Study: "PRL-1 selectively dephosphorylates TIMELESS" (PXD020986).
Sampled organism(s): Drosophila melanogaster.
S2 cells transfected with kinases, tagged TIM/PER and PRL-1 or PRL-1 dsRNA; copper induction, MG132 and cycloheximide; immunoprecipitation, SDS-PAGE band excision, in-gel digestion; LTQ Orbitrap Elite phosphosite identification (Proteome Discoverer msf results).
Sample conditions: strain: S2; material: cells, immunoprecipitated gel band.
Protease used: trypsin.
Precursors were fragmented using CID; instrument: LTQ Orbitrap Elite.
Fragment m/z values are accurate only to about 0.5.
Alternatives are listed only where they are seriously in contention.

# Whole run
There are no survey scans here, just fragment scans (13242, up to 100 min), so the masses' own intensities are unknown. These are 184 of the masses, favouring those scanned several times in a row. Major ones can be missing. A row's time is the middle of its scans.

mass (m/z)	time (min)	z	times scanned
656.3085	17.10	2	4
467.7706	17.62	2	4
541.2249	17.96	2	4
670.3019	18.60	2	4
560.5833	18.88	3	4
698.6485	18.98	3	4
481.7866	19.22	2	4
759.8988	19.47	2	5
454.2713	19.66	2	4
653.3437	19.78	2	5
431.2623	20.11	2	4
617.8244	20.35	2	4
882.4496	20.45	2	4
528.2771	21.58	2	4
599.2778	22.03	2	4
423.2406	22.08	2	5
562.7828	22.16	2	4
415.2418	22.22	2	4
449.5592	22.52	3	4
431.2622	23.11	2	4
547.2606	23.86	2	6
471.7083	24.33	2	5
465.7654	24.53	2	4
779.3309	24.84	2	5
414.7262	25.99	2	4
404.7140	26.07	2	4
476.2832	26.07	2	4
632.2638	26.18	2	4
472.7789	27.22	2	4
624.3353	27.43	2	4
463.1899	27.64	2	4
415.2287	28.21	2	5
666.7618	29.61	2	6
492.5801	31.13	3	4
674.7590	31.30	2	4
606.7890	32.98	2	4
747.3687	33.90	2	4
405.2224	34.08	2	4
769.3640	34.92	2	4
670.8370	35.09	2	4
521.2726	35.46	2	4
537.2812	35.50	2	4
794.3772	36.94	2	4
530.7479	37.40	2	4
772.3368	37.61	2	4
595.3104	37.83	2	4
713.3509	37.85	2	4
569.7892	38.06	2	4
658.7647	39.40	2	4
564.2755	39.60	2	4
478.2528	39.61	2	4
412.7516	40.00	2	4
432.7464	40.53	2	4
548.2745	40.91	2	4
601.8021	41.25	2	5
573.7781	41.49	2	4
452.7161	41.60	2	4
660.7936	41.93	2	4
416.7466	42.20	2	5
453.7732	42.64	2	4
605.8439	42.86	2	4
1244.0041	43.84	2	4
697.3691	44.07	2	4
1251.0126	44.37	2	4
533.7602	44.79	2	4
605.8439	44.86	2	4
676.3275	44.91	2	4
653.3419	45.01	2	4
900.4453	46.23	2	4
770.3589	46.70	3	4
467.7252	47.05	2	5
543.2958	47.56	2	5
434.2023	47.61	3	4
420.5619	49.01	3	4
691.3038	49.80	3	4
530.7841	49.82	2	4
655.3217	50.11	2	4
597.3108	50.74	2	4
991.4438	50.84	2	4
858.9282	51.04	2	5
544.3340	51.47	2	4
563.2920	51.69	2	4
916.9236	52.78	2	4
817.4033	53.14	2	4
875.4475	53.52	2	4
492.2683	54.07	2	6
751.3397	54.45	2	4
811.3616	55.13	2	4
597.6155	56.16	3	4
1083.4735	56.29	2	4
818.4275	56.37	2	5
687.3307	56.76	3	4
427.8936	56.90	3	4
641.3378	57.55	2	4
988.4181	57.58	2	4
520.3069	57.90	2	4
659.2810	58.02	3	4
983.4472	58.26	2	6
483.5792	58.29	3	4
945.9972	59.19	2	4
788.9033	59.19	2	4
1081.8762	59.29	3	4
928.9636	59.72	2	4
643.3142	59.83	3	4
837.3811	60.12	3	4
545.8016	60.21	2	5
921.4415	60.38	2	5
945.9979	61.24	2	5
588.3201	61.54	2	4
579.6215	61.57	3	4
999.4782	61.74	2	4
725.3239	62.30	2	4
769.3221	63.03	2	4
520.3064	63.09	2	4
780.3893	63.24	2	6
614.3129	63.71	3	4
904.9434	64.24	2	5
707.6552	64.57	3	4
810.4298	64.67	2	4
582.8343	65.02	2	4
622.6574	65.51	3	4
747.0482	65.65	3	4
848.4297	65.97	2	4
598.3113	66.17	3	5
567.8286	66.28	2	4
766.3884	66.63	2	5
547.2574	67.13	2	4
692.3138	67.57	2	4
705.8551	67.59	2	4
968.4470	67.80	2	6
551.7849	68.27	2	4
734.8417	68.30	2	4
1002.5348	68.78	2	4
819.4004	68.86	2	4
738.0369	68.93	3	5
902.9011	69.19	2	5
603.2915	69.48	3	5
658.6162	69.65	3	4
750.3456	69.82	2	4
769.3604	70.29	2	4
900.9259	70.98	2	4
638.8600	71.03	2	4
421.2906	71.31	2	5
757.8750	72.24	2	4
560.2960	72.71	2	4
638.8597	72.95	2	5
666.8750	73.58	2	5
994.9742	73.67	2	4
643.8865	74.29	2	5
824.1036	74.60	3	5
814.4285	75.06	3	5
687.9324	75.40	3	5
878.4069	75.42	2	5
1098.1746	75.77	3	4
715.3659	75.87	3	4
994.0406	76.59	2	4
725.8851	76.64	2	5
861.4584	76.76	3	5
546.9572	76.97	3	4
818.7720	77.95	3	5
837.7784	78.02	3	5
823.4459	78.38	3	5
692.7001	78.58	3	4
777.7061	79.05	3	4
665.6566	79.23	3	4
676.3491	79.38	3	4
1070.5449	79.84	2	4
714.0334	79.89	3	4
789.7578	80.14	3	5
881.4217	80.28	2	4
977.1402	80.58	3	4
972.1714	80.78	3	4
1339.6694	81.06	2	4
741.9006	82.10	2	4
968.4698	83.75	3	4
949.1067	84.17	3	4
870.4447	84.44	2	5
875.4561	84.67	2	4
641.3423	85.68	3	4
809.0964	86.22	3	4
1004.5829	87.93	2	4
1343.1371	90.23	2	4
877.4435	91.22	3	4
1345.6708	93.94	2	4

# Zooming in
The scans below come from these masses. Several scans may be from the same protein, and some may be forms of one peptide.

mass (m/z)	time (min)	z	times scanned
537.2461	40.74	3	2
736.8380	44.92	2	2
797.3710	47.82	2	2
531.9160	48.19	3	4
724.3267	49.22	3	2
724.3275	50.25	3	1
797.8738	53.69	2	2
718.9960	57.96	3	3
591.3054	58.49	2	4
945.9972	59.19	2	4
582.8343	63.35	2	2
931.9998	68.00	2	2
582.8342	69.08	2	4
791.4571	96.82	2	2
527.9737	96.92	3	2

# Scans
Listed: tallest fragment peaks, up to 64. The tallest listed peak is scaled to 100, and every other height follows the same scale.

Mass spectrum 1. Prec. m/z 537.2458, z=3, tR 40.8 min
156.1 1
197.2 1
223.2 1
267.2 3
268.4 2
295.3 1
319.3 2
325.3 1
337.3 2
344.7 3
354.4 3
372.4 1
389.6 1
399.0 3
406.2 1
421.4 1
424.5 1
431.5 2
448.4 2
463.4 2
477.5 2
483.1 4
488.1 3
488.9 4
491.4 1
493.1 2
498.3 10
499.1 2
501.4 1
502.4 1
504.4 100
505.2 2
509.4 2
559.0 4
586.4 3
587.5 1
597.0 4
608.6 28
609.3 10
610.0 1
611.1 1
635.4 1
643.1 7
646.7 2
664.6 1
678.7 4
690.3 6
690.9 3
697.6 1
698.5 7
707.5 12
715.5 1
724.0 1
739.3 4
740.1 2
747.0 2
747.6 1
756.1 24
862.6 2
Sequence: VPEGDHIM(ox)EPVAYH
Estimated confidence: very strong, 99%
Ion assignments: {"498.3": "b5", "586.4": "y5", "587.5": "y5 13C", "643.1": "y11^2", "707.5": "y12^2", "756.1": "y13^2"}

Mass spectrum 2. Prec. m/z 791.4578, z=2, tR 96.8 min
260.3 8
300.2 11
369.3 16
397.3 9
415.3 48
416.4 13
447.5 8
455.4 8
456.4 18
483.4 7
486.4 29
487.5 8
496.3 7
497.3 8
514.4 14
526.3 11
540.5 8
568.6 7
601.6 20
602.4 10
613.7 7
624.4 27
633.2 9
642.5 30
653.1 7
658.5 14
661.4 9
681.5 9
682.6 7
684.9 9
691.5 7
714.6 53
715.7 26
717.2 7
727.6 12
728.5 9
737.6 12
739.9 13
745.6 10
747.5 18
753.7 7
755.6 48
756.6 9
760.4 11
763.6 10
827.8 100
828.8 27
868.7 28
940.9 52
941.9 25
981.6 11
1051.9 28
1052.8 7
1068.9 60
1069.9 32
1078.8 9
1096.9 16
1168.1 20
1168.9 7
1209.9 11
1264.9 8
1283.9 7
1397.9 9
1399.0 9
Sequence: PSDDVQILLDLIIK
Estimated confidence: very strong, 99%
Ion assignments: {"260.3": "y2", "300.2": "b3", "397.3": "b4-H2O", "415.3": "b4", "416.4": "b4 13C", "486.4": "y4 or a5", "496.3": "b5-H2O", "514.4": "b5", "601.6": "y5", "602.4": "y5 13C", "624.4": "b6-H2O", "633.2": "y11-H2O^2", "642.5": "b6", "714.6": "y6", "715.7": "y6 13C", "737.6": "b7-H2O", "755.6": "b7", "756.6": "b7 13C", "827.8": "y7", "828.8": "y7 13C", "868.7": "b8", "940.9": "y8", "941.9": "y8 13C", "981.6": "b9", "1051.9": "y9-NH3", "1052.8": "y9-NH3 13C", "1068.9": "y9", "1069.9": "y9 13C", "1078.8": "b10-H2O", "1096.9": "b10", "1168.1": "y10", "1168.9": "y10 13C", "1209.9": "b11", "1264.9": "y11-H2O", "1397.9": "y12", "1399.0": "y12 13C"}

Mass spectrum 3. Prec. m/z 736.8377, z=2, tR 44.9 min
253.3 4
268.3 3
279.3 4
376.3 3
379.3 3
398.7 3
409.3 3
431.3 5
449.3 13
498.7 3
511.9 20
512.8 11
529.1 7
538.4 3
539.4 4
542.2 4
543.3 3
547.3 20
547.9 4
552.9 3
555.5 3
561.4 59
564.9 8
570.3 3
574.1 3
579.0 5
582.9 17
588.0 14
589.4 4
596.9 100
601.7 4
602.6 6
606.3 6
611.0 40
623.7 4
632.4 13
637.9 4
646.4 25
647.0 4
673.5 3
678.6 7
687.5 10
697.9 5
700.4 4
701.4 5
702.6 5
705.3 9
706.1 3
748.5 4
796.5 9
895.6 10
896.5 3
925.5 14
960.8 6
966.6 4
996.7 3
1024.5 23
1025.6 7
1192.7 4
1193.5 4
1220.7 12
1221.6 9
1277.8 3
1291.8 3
Sequence: VPEGDHIM(ox)EPVAY
Estimated confidence: very strong, 98%
Ion assignments: {"253.3": "y2", "431.3": "y4-H2O", "449.3": "y4", "561.4": "b10^2", "611.0": "b11^2", "646.4": "b12^2", "687.5": "y12^2", "748.5": "b7", "895.6": "b8", "896.5": "b8 13C", "1024.5": "b9", "1025.6": "b9 13C", "1220.7": "b11", "1221.6": "b11 13C", "1291.8": "b12"}

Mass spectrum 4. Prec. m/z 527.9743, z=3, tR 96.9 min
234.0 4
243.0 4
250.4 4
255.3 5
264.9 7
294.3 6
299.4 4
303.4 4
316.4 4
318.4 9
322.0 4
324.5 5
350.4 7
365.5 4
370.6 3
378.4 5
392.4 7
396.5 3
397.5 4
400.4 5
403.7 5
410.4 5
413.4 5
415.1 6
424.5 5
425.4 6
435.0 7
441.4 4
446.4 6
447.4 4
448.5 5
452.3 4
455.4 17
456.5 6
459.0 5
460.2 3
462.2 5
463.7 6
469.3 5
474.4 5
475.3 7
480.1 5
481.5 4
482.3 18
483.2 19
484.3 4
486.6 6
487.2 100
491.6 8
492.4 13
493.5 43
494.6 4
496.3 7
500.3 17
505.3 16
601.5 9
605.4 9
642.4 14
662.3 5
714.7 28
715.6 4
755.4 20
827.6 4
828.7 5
The same neutral mass as scan 2, in a different charge state and at about the same time. Shared peaks include scan 2's b6, b7, y5, y6 and y7.
Sequence: PSDDVQILLDLIIK
Estimated confidence: strong, 90%
Ion assignments: {"482.3": "b9-H2O^2", "486.6": "y4", "601.5": "y5", "605.4": "b11^2", "642.4": "b6", "714.7": "y6", "715.6": "y6 13C", "755.4": "b7", "827.6": "y7"}

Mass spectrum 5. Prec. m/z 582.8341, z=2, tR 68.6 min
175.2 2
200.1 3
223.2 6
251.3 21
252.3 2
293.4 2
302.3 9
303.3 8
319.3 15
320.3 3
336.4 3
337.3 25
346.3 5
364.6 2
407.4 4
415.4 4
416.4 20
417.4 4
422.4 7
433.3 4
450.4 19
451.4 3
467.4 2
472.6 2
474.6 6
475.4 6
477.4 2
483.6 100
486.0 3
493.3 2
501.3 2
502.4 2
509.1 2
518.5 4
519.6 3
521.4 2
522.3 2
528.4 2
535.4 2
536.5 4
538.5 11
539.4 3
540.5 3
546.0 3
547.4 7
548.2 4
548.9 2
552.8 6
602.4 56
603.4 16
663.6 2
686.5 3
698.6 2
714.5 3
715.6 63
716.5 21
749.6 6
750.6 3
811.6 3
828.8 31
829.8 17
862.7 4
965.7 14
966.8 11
Sequence: AQHLLWLQR
Estimated confidence: very strong, 99%
Ion assignments: {"175.2": "y1", "303.3": "y2", "319.3": "b3-H2O", "337.3": "b3", "416.4": "y3", "417.4": "y3 13C", "422.4": "a4", "433.3": "b4-NH3", "450.4": "b4", "451.4": "b4 13C", "483.6": "y7^2", "602.4": "y4", "603.4": "y4 13C", "698.6": "y5-NH3", "715.6": "y5", "716.5": "y5 13C", "749.6": "b6", "750.6": "b6 13C", "811.6": "y6-NH3", "828.8": "y6", "829.8": "y6 13C", "862.7": "b7", "965.7": "y7", "966.8": "y7 13C"}

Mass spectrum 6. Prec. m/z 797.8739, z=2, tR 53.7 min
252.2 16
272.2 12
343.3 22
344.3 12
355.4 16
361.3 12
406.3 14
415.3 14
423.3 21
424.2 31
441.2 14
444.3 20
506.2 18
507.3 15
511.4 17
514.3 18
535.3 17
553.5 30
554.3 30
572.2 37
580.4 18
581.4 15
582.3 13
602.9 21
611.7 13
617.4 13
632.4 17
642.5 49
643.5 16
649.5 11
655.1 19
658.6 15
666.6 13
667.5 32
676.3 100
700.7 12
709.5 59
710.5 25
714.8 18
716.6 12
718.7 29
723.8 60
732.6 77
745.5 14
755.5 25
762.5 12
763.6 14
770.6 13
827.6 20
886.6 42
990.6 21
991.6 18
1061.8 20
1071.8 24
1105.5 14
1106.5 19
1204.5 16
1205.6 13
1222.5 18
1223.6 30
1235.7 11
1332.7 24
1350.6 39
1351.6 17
Sequence: EC(cam)AYGKPSDDVQIL
Estimated confidence: very strong, 99%
Ion assignments: {"272.2": "b2-H2O", "343.3": "b3-H2O", "355.4": "y3-H2O", "361.3": "b3", "506.2": "b4-H2O", "553.5": "a5 or b10-H2O^2", "709.5": "b6", "710.5": "b6 13C", "732.6": "b13^2", "886.6": "y8", "990.6": "b9-H2O", "1071.8": "y10", "1105.5": "b10-H2O", "1106.5": "b10-NH3", "1204.5": "b11-H2O", "1222.5": "b11", "1332.7": "b12-H2O", "1350.6": "b12", "1351.6": "b12 13C"}

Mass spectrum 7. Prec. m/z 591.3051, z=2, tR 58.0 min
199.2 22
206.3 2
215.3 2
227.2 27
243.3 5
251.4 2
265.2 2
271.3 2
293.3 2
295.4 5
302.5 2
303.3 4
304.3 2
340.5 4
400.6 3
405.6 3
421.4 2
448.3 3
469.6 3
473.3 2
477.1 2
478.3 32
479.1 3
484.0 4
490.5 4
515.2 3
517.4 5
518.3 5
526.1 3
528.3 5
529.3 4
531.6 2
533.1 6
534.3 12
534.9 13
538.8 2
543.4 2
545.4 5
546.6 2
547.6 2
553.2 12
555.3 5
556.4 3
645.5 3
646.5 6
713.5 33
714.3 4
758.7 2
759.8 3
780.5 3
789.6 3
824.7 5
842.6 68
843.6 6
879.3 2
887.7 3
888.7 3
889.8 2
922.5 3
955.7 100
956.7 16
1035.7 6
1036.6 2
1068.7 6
Sequence: ILIEC(cam)C(cam)FVK
Estimated confidence: very strong, 99%
Ion assignments: {"199.2": "a2", "227.2": "b2", "340.5": "b3", "478.3": "y7^2", "534.9": "y8^2", "553.2": "y4", "713.5": "y5", "714.3": "y5 13C", "789.6": "b6", "842.6": "y6", "843.6": "y6 13C", "955.7": "y7", "956.7": "y7 13C", "1035.7": "b8", "1036.6": "b8 13C", "1068.7": "y8"}

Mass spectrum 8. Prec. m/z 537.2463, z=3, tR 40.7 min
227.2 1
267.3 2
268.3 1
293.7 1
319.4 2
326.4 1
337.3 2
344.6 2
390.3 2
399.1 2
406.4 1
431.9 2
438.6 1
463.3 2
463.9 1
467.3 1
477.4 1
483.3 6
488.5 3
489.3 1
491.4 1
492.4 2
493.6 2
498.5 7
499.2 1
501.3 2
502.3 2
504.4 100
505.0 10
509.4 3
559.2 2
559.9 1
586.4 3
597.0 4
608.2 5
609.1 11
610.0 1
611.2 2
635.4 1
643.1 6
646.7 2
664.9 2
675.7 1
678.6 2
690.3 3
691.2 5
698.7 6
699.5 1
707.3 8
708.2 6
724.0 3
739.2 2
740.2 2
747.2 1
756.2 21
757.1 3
The same precursor as scan 1 and at about the same time. Recurring here: scan 1's y5, y12^2 and y13^2.
Sequence: VPEGDHIM(ox)EPVAYH
Estimated confidence: very strong, 98%
Ion assignments: {"431.9": "y7^2", "488.5": "y8^2", "504.4": "y13^3", "586.4": "y5", "707.3": "y12^2", "756.2": "y13^2"}

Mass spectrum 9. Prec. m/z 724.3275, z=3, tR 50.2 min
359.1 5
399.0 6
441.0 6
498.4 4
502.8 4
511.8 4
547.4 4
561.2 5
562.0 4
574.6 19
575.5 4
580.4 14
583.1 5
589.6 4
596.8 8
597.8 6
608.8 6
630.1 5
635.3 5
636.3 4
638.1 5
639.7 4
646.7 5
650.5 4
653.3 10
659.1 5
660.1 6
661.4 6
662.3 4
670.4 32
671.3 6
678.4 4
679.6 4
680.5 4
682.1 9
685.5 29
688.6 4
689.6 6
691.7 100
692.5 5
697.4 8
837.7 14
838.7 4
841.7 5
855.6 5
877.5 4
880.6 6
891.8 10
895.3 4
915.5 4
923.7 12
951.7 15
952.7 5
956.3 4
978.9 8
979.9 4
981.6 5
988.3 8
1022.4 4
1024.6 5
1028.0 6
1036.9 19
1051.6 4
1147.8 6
Against scan 8, the neutral mass is about 561.24 Da heavier. Moved by the same mass, divided by the ion's charge: scan 8's y5 to 1147.8 (y9 here), y12^2 to 988.3 (y16^2 here), y13^2 to 1036.9 (y17^2 here), y13^3 to 691.7 (y17^3 here).
Sequence: VPEGDHIM(ox)EPVAYHC(cam)IC(cam)K
Estimated confidence: very strong, 99%
Ion assignments: {"498.4": "b5", "574.6": "y9^2", "580.4": "y4", "635.3": "b6", "653.3": "y16-H2O^3", "691.7": "y17^3", "837.7": "y13^2", "880.6": "y6", "923.7": "y15^2", "951.7": "y7", "952.7": "y7 13C", "988.3": "y16^2", "1024.6": "b9", "1036.9": "y17^2", "1147.8": "y9"}

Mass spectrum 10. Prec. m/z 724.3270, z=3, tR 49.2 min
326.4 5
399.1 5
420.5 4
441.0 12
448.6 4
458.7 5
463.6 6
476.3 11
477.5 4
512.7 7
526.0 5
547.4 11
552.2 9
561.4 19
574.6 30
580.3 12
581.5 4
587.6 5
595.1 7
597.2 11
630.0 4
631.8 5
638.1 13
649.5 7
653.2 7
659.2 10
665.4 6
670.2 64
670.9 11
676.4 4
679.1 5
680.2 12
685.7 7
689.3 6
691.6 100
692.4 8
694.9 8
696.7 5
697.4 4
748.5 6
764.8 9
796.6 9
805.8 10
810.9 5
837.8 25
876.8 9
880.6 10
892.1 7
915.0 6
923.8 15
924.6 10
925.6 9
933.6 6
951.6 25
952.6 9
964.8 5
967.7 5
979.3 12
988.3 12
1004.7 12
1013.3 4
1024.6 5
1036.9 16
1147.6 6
The same precursor as scan 9. The peaks in common include that scan's y7, y9, y9^2, y13^2, y15^2, y16^2, y17^2 and y17^3.
Sequence: VPEGDHIM(ox)EPVAYHC(cam)IC(cam)K
Estimated confidence: very strong, 99%
Ion assignments: {"326.4": "b3", "420.5": "y3", "441.0": "y6^2", "476.3": "y7^2", "561.4": "b10^2", "574.6": "y9^2", "580.3": "y4", "581.5": "y4 13C", "597.2": "y14^3", "659.2": "y16^3", "691.6": "y17^3", "748.5": "b7", "796.6": "b14^2", "837.8": "y13^2", "876.8": "b15^2", "880.6": "y6", "923.8": "y15^2", "951.6": "y7", "952.6": "y7 13C", "988.3": "y16^2", "1013.3": "b17^2", "1024.6": "b9", "1036.9": "y17^2", "1147.6": "y9"}

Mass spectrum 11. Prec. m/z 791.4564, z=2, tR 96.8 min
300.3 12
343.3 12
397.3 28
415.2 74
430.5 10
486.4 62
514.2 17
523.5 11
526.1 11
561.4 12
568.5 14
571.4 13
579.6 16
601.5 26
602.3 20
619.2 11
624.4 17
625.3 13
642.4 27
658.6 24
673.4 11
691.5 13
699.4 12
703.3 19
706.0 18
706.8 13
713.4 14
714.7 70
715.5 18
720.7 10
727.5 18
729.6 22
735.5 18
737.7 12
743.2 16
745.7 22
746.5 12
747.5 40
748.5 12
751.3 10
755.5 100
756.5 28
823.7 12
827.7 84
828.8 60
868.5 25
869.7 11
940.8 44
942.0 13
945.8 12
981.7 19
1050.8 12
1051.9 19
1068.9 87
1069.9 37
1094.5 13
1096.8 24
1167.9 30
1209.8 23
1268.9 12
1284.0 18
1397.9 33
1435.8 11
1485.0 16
Same precursor as scan 2 and at about the same time. Recurring here: that scan's b11, y5, y6, y7, y8, y9, y10 and y12.
Sequence: PSDDVQILLDLIIK
Estimated confidence: very strong, 99%
Ion assignments: {"300.3": "b3", "397.3": "b4-H2O", "415.2": "b4", "486.4": "y4 or a5", "514.2": "b5", "601.5": "y5", "624.4": "b6-H2O", "642.4": "b6", "714.7": "y6", "715.5": "y6 13C", "727.5": "a7", "743.2": "y13^2", "755.5": "b7", "756.5": "b7 13C", "827.7": "y7", "868.5": "b8", "869.7": "b8 13C", "940.8": "y8", "942.0": "y8 13C", "981.7": "b9", "1050.8": "y9-H2O", "1068.9": "y9", "1069.9": "y9 13C", "1096.8": "b10", "1167.9": "y10", "1209.8": "b11", "1397.9": "y12", "1435.8": "b13", "1485.0": "y13"}

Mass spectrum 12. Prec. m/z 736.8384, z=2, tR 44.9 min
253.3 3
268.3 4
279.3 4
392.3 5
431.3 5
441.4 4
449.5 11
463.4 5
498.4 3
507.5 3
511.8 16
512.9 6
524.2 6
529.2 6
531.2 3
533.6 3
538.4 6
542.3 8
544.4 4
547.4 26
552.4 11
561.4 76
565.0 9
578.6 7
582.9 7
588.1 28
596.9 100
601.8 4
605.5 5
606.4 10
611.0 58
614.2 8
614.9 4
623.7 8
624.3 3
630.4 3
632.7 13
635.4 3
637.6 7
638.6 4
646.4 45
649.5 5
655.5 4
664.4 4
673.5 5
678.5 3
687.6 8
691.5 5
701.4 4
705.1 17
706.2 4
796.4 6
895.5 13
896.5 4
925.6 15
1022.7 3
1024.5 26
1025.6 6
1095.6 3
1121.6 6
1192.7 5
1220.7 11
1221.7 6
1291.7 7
Same precursor as scan 3 and at about the same time. The peaks in common include scan 3's b8, b9, b11, b11^2, b12, b12^2, y2 and y4.
Sequence: VPEGDHIM(ox)EPVAY
Estimated confidence: very strong, 98%
Ion assignments: {"253.3": "y2", "431.3": "y4-H2O", "449.5": "y4", "498.4": "b5", "552.4": "b10-H2O^2", "561.4": "b10^2 or y5-NH3", "611.0": "b11^2", "635.4": "b6", "646.4": "b12^2", "895.5": "b8", "896.5": "b8 13C", "1024.5": "b9", "1025.6": "b9 13C", "1121.6": "b10", "1192.7": "a11", "1220.7": "b11", "1221.7": "b11 13C", "1291.7": "b12"}

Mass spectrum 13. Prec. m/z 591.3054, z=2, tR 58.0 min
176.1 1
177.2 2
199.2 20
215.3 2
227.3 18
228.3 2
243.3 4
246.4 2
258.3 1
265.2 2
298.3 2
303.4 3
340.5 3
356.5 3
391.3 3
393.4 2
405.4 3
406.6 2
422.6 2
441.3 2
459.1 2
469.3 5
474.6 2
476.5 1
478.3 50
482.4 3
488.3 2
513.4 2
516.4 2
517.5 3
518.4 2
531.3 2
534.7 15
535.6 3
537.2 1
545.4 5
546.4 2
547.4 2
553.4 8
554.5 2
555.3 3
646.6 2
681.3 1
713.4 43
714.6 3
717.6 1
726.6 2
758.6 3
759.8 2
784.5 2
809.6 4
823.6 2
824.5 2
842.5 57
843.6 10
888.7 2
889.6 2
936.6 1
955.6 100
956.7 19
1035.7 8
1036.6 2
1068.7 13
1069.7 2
Same precursor as scan 7 and at about the same time. Recurring here: that scan's b8, y4, y5, y6, y7, y7^2, y8 and y8^2.
Sequence: ILIEC(cam)C(cam)FVK
Estimated confidence: very strong, 99%
Ion assignments: {"199.2": "a2", "227.3": "b2", "340.5": "b3", "393.4": "y3", "478.3": "y7^2", "534.7": "y8^2", "553.4": "y4", "554.5": "y4 13C", "713.4": "y5", "714.6": "y5 13C", "842.5": "y6", "843.6": "y6 13C", "936.6": "b7", "955.6": "y7", "956.7": "y7 13C", "1035.7": "b8", "1036.6": "b8 13C", "1068.7": "y8", "1069.7": "y8 13C"}

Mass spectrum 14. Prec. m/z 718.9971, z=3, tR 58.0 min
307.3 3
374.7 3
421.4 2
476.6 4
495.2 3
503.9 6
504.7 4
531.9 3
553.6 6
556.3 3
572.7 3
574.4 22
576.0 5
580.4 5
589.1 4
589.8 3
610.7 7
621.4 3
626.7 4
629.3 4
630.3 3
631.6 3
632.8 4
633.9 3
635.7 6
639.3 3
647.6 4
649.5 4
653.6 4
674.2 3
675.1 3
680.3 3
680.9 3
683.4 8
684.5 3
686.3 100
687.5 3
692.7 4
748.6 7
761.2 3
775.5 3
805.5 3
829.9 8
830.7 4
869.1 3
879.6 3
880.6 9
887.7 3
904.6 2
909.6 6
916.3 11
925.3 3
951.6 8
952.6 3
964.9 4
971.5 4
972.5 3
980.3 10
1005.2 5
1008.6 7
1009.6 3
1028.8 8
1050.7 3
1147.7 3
Against scan 10, this peptide measures about 15.99 Da lighter. The peaks in common include that scan's b7, y4, y6, y7, y9 and y9^2. Moved by the same mass, divided by the ion's charge: that scan's b9 to 1008.6, y16^2 to 980.3, y17^2 to 1028.8, y17^3 to 686.3.
Sequence: VPEGDHIMEPVAYHC(cam)IC(cam)K
Estimated confidence: very strong, 99%
Ion assignments: {"307.3": "y2", "574.4": "y9^2", "580.4": "y4", "686.3": "y17^3", "748.6": "b7", "761.2": "y12^2", "879.6": "b8", "880.6": "y6", "951.6": "y7", "952.6": "y7 13C", "980.3": "y16^2", "1008.6": "b9", "1009.6": "b9 13C", "1028.8": "y17^2", "1050.7": "y8", "1147.7": "y9"}

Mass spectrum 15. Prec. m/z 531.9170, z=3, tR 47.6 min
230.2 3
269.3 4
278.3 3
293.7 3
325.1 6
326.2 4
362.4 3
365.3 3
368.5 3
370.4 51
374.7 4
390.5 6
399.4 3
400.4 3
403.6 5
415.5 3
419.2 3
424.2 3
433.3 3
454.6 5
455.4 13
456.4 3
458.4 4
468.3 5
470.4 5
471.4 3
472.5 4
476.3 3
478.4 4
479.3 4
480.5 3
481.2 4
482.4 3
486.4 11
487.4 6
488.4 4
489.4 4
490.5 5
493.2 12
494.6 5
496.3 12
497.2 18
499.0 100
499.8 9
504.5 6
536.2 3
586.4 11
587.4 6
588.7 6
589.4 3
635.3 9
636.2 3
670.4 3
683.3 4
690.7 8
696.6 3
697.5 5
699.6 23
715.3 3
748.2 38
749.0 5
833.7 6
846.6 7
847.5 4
Compared with scan 1, this peptide measures about 15.99 Da lighter. Shared peaks include scan 1's y5. Shifted by that mass, divided by the ion's charge: that scan's y12^2 to 699.6, y13^2 to 748.2.
Sequence: VPEGDHIMEPVAYH
Estimated confidence: very strong, 99%
Ion assignments: {"493.2": "y13-H2O^3", "499.0": "y13^3", "586.4": "y5", "635.3": "b6", "636.2": "b6 13C", "699.6": "y12^2", "748.2": "y13^2"}

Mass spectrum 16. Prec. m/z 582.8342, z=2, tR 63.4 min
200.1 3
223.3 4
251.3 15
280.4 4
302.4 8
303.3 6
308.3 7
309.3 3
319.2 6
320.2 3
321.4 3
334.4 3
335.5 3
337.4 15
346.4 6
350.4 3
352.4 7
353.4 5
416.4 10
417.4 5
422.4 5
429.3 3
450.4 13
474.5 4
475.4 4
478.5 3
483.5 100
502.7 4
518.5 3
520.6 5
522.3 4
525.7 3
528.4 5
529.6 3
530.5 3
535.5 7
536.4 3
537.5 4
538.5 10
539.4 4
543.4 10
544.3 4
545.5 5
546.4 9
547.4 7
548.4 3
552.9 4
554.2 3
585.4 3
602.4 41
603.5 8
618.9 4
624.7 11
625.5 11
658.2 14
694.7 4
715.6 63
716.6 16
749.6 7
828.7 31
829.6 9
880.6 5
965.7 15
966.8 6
The same precursor as scan 5, but 5 min earlier. Shared peaks include scan 5's b6, y2, y3, y4, y5, y6, y7 and y7^2.
Sequence: AQHLLWLQR
Estimated confidence: very strong, 99%
Ion assignments: {"303.3": "y2", "319.2": "b3-H2O", "337.4": "b3", "416.4": "y3", "422.4": "a4", "450.4": "b4", "483.5": "y7^2", "535.5": "a5", "545.5": "b5-H2O", "546.4": "b5-NH3", "585.4": "y4-NH3", "602.4": "y4", "603.5": "y4 13C", "715.6": "y5", "716.6": "y5 13C", "749.6": "b6", "828.7": "y6", "829.6": "y6 13C", "965.7": "y7", "966.8": "y7 13C"}

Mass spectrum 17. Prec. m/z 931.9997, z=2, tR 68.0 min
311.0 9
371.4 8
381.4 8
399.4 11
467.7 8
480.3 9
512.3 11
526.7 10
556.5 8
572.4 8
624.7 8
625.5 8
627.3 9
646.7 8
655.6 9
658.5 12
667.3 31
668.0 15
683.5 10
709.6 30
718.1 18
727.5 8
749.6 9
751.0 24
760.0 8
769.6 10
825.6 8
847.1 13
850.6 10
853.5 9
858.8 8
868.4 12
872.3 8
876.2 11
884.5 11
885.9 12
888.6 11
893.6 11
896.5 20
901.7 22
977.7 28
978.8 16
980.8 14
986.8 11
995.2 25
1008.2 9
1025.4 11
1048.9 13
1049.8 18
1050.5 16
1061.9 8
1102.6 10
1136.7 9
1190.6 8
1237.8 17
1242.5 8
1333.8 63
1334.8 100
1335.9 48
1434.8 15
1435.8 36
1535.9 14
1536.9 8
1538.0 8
Sequence: TLLTTPTSATTESGIEIK
Estimated confidence: strong, 90%
Ion assignments: {"371.4": "y3-H2O", "667.3": "y13^2", "718.1": "y14^2", "977.7": "y9", "978.8": "y9 13C", "1333.8": "y13", "1434.8": "y14", "1535.9": "y15", "1536.9": "y15 13C"}

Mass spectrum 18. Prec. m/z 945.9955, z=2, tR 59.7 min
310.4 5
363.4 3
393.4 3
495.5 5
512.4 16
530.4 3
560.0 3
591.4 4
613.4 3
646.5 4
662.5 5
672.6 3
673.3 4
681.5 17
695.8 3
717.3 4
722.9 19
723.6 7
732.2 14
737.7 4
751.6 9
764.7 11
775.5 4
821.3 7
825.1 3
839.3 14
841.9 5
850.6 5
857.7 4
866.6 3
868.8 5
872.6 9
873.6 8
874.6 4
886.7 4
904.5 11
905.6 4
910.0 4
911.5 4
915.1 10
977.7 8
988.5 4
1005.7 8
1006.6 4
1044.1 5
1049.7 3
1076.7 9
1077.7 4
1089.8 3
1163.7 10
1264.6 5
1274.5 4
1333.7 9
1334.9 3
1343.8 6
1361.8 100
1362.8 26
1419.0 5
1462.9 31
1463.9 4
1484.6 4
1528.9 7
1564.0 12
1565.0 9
Compared with scan 17, this peptide measures about 27.99 Da heavier. Moved by the same mass, divided by the ion's charge: scan 17's y9 to 1005.7, y13 to 1361.8, y13^2 to 681.5, y14 to 1462.9, y14^2 to 732.2.
Sequence: TLLTTPTSATT(fo)ESGIEIK
Estimated confidence: moderate, 80%
Other candidates: TLLTTPTSAT(fo)TESGIEIK (very weak, 5%); other (very weak, 15%)
Localization is not certain.
Ion assignments (first sequence): {"310.4": "b3-H2O", "512.4": "b5-H2O", "530.4": "b5", "646.5": "y6", "681.5": "y13^2", "722.9": "y14-H2O^2", "732.2": "y14^2", "775.5": "y7", "839.3": "y16^2", "904.5": "y8", "905.6": "y8 13C", "1005.7": "y9", "1006.6": "y9 13C", "1076.7": "y10", "1077.7": "y10 13C", "1163.7": "y11", "1343.8": "y13-H2O", "1361.8": "y13", "1362.8": "y13 13C", "1462.9": "y14", "1463.9": "y14 13C", "1564.0": "y15", "1565.0": "y15 13C"}

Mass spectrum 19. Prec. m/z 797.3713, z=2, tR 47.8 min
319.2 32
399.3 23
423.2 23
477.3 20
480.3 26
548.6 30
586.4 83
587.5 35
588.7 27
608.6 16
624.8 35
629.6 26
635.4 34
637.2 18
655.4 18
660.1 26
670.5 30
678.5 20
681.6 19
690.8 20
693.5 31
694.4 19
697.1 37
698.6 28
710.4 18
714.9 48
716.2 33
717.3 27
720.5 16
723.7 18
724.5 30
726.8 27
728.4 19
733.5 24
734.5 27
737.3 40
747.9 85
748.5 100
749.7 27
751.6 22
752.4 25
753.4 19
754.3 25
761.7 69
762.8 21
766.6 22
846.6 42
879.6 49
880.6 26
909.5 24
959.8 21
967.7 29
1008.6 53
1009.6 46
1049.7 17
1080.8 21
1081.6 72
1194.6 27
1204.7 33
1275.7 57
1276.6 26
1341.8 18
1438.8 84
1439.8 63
The same neutral mass as scan 15, at another charge and at about the same time. Shared peaks include that scan's b6, y5 and y13^2.
Sequence: VPEGDHIMEPVAYH
Estimated confidence: very strong, 99%
Ion assignments: {"319.2": "y2", "480.3": "b5-H2O", "586.4": "y5", "587.5": "y5 13C", "635.4": "b6", "747.9": "y13^2", "748.5": "b7", "749.7": "b7 13C", "846.6": "y7", "879.6": "b8", "880.6": "b8 13C", "1008.6": "b9", "1204.7": "b11", "1275.7": "b12", "1276.6": "b12 13C", "1438.8": "b13", "1439.8": "b13 13C"}

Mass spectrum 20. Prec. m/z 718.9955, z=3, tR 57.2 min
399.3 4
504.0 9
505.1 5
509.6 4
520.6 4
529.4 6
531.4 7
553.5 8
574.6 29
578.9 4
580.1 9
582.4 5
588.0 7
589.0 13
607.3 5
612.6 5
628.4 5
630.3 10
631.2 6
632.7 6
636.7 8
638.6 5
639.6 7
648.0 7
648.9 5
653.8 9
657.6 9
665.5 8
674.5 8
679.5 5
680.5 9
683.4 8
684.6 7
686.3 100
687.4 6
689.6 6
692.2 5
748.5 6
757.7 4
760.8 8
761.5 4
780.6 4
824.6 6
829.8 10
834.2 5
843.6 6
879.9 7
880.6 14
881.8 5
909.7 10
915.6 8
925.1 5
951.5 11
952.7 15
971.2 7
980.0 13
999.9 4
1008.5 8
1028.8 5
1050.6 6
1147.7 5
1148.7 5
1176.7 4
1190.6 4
The same precursor as scan 14. The peaks in common include that scan's y6, y7, y8, y9, y9^2, y12^2, y16^2 and y17^3.
Sequence: VPEGDHIMEPVAYHC(cam)IC(cam)K
Estimated confidence: very strong, 99%
Ion assignments: {"574.6": "y9^2", "580.1": "y4", "653.8": "y16^3", "686.3": "y17^3", "748.5": "b7", "760.8": "y12^2", "829.8": "y13^2", "880.6": "y6", "881.8": "y6 13C", "915.6": "y15^2", "925.1": "b16^2", "951.5": "y7", "980.0": "y16^2", "1008.5": "b9", "1050.6": "y8", "1147.7": "y9"}

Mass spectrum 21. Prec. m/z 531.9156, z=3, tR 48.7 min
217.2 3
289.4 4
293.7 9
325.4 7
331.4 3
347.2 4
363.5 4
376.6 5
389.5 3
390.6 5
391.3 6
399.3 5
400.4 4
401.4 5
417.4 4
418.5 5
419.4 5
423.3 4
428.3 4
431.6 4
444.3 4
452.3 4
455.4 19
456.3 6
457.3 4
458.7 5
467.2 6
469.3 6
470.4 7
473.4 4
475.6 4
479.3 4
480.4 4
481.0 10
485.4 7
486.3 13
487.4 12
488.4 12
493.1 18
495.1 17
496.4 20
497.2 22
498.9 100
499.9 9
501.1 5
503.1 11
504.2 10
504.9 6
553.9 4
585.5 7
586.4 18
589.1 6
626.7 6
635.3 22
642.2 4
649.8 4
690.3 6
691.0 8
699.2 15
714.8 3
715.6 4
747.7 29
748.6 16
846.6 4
The same neutral mass as scan 19, in a different charge state. Recurring here: that scan's b6, y5, y7 and y13^2.
Sequence: VPEGDHIMEPVAYH
Estimated confidence: very strong, 98%
Ion assignments: {"293.7": "y5^2", "498.9": "y13^3", "586.4": "y5", "635.3": "b6", "699.2": "y12^2", "747.7": "y13^2", "846.6": "y7"}

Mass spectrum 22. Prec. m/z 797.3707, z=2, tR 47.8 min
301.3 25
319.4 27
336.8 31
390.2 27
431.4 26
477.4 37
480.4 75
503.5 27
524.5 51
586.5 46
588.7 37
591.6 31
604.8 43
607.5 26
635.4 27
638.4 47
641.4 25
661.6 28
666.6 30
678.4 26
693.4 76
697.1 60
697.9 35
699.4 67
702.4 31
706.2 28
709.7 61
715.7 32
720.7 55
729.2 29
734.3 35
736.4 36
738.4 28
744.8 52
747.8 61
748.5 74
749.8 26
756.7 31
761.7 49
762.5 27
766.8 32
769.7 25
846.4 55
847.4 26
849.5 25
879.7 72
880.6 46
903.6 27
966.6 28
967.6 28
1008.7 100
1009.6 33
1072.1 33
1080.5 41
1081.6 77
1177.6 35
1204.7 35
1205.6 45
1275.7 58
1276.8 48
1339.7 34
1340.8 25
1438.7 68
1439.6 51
Same precursor as scan 19 and at about the same time. The peaks in common include scan 19's b8, b9, b11, b12, b13, y2, y5 and y7.
Sequence: VPEGDHIMEPVAYH
Estimated confidence: very strong, 99%
Ion assignments: {"301.3": "y2-H2O", "319.4": "y2", "390.2": "y3", "480.4": "y8^2 or b5-H2O", "586.5": "y5", "607.5": "a6", "635.4": "b6", "699.4": "y12^2", "748.5": "b7", "846.4": "y7", "847.4": "y7 13C", "879.7": "b8", "880.6": "b8 13C", "1008.7": "b9", "1009.6": "b9 13C", "1204.7": "b11", "1275.7": "b12", "1276.8": "b12 13C", "1438.7": "b13", "1439.6": "b13 13C"}

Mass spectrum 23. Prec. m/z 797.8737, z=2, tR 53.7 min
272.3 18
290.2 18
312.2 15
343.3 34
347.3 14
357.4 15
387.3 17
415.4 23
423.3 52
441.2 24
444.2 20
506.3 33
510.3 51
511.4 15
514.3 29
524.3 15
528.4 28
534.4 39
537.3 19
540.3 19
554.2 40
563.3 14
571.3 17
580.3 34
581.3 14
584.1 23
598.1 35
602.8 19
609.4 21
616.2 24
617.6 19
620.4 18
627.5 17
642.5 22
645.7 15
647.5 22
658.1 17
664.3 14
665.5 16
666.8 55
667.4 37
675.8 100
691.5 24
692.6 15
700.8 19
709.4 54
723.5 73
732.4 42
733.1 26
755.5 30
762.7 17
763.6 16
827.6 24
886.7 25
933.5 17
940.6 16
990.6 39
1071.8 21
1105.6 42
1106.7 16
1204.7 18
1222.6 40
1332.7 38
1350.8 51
Same precursor as scan 6 and at about the same time. The peaks in common include that scan's b6, b11, b12, b13^2, y8 and y10.
Sequence: EC(cam)AYGKPSDDVQIL
Estimated confidence: very strong, 99%
Ion assignments: {"272.3": "b2-H2O", "290.2": "b2", "343.3": "b3-H2O", "506.3": "b4-H2O", "524.3": "b4", "563.3": "b5-H2O", "675.8": "b12^2", "691.5": "b6-H2O", "709.4": "b6", "732.4": "b13^2", "886.7": "y8", "990.6": "b9-H2O", "1071.8": "y10", "1105.6": "b10-H2O", "1106.7": "b10-H2O 13C", "1204.7": "b11-H2O", "1222.6": "b11", "1332.7": "b12-H2O", "1350.8": "b12"}

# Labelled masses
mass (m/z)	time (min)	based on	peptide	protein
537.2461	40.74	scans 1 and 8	VPEGDHIM(ox)EPVAYH	tim
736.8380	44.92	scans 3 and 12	VPEGDHIM(ox)EPVAY	tim
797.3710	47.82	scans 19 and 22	VPEGDHIMEPVAYH	tim
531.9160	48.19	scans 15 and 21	VPEGDHIMEPVAYH	tim
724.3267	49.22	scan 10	VPEGDHIM(ox)EPVAYHC(cam)IC(cam)K	tim
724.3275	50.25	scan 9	VPEGDHIM(ox)EPVAYHC(cam)IC(cam)K	tim
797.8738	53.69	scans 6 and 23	EC(cam)AYGKPSDDVQIL	tim
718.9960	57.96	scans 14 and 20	VPEGDHIMEPVAYHC(cam)IC(cam)K	tim
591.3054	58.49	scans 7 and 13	ILIEC(cam)C(cam)FVK	tim
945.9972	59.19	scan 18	TLLTTPTSATT(fo)ESGIEIK (site uncertain)	tim
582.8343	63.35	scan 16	AQHLLWLQR	tim
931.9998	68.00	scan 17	TLLTTPTSATTESGIEIK	tim
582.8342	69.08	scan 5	AQHLLWLQR	tim
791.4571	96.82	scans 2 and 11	PSDDVQILLDLIIK	tim
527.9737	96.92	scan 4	PSDDVQILLDLIIK	tim

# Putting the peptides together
- Scans 1, 2, 3, 4, 5, 6, 7, 8, 9, 10, 11, 12, 13, 14, 15, 16, 17, 18, 19, 20, 21, 22 and 23: 8 peptides of Protein timeless (tim, P49021). These scans cover residues 964-1001, 1005-1022 and 1031-1048 of its 1398 residues.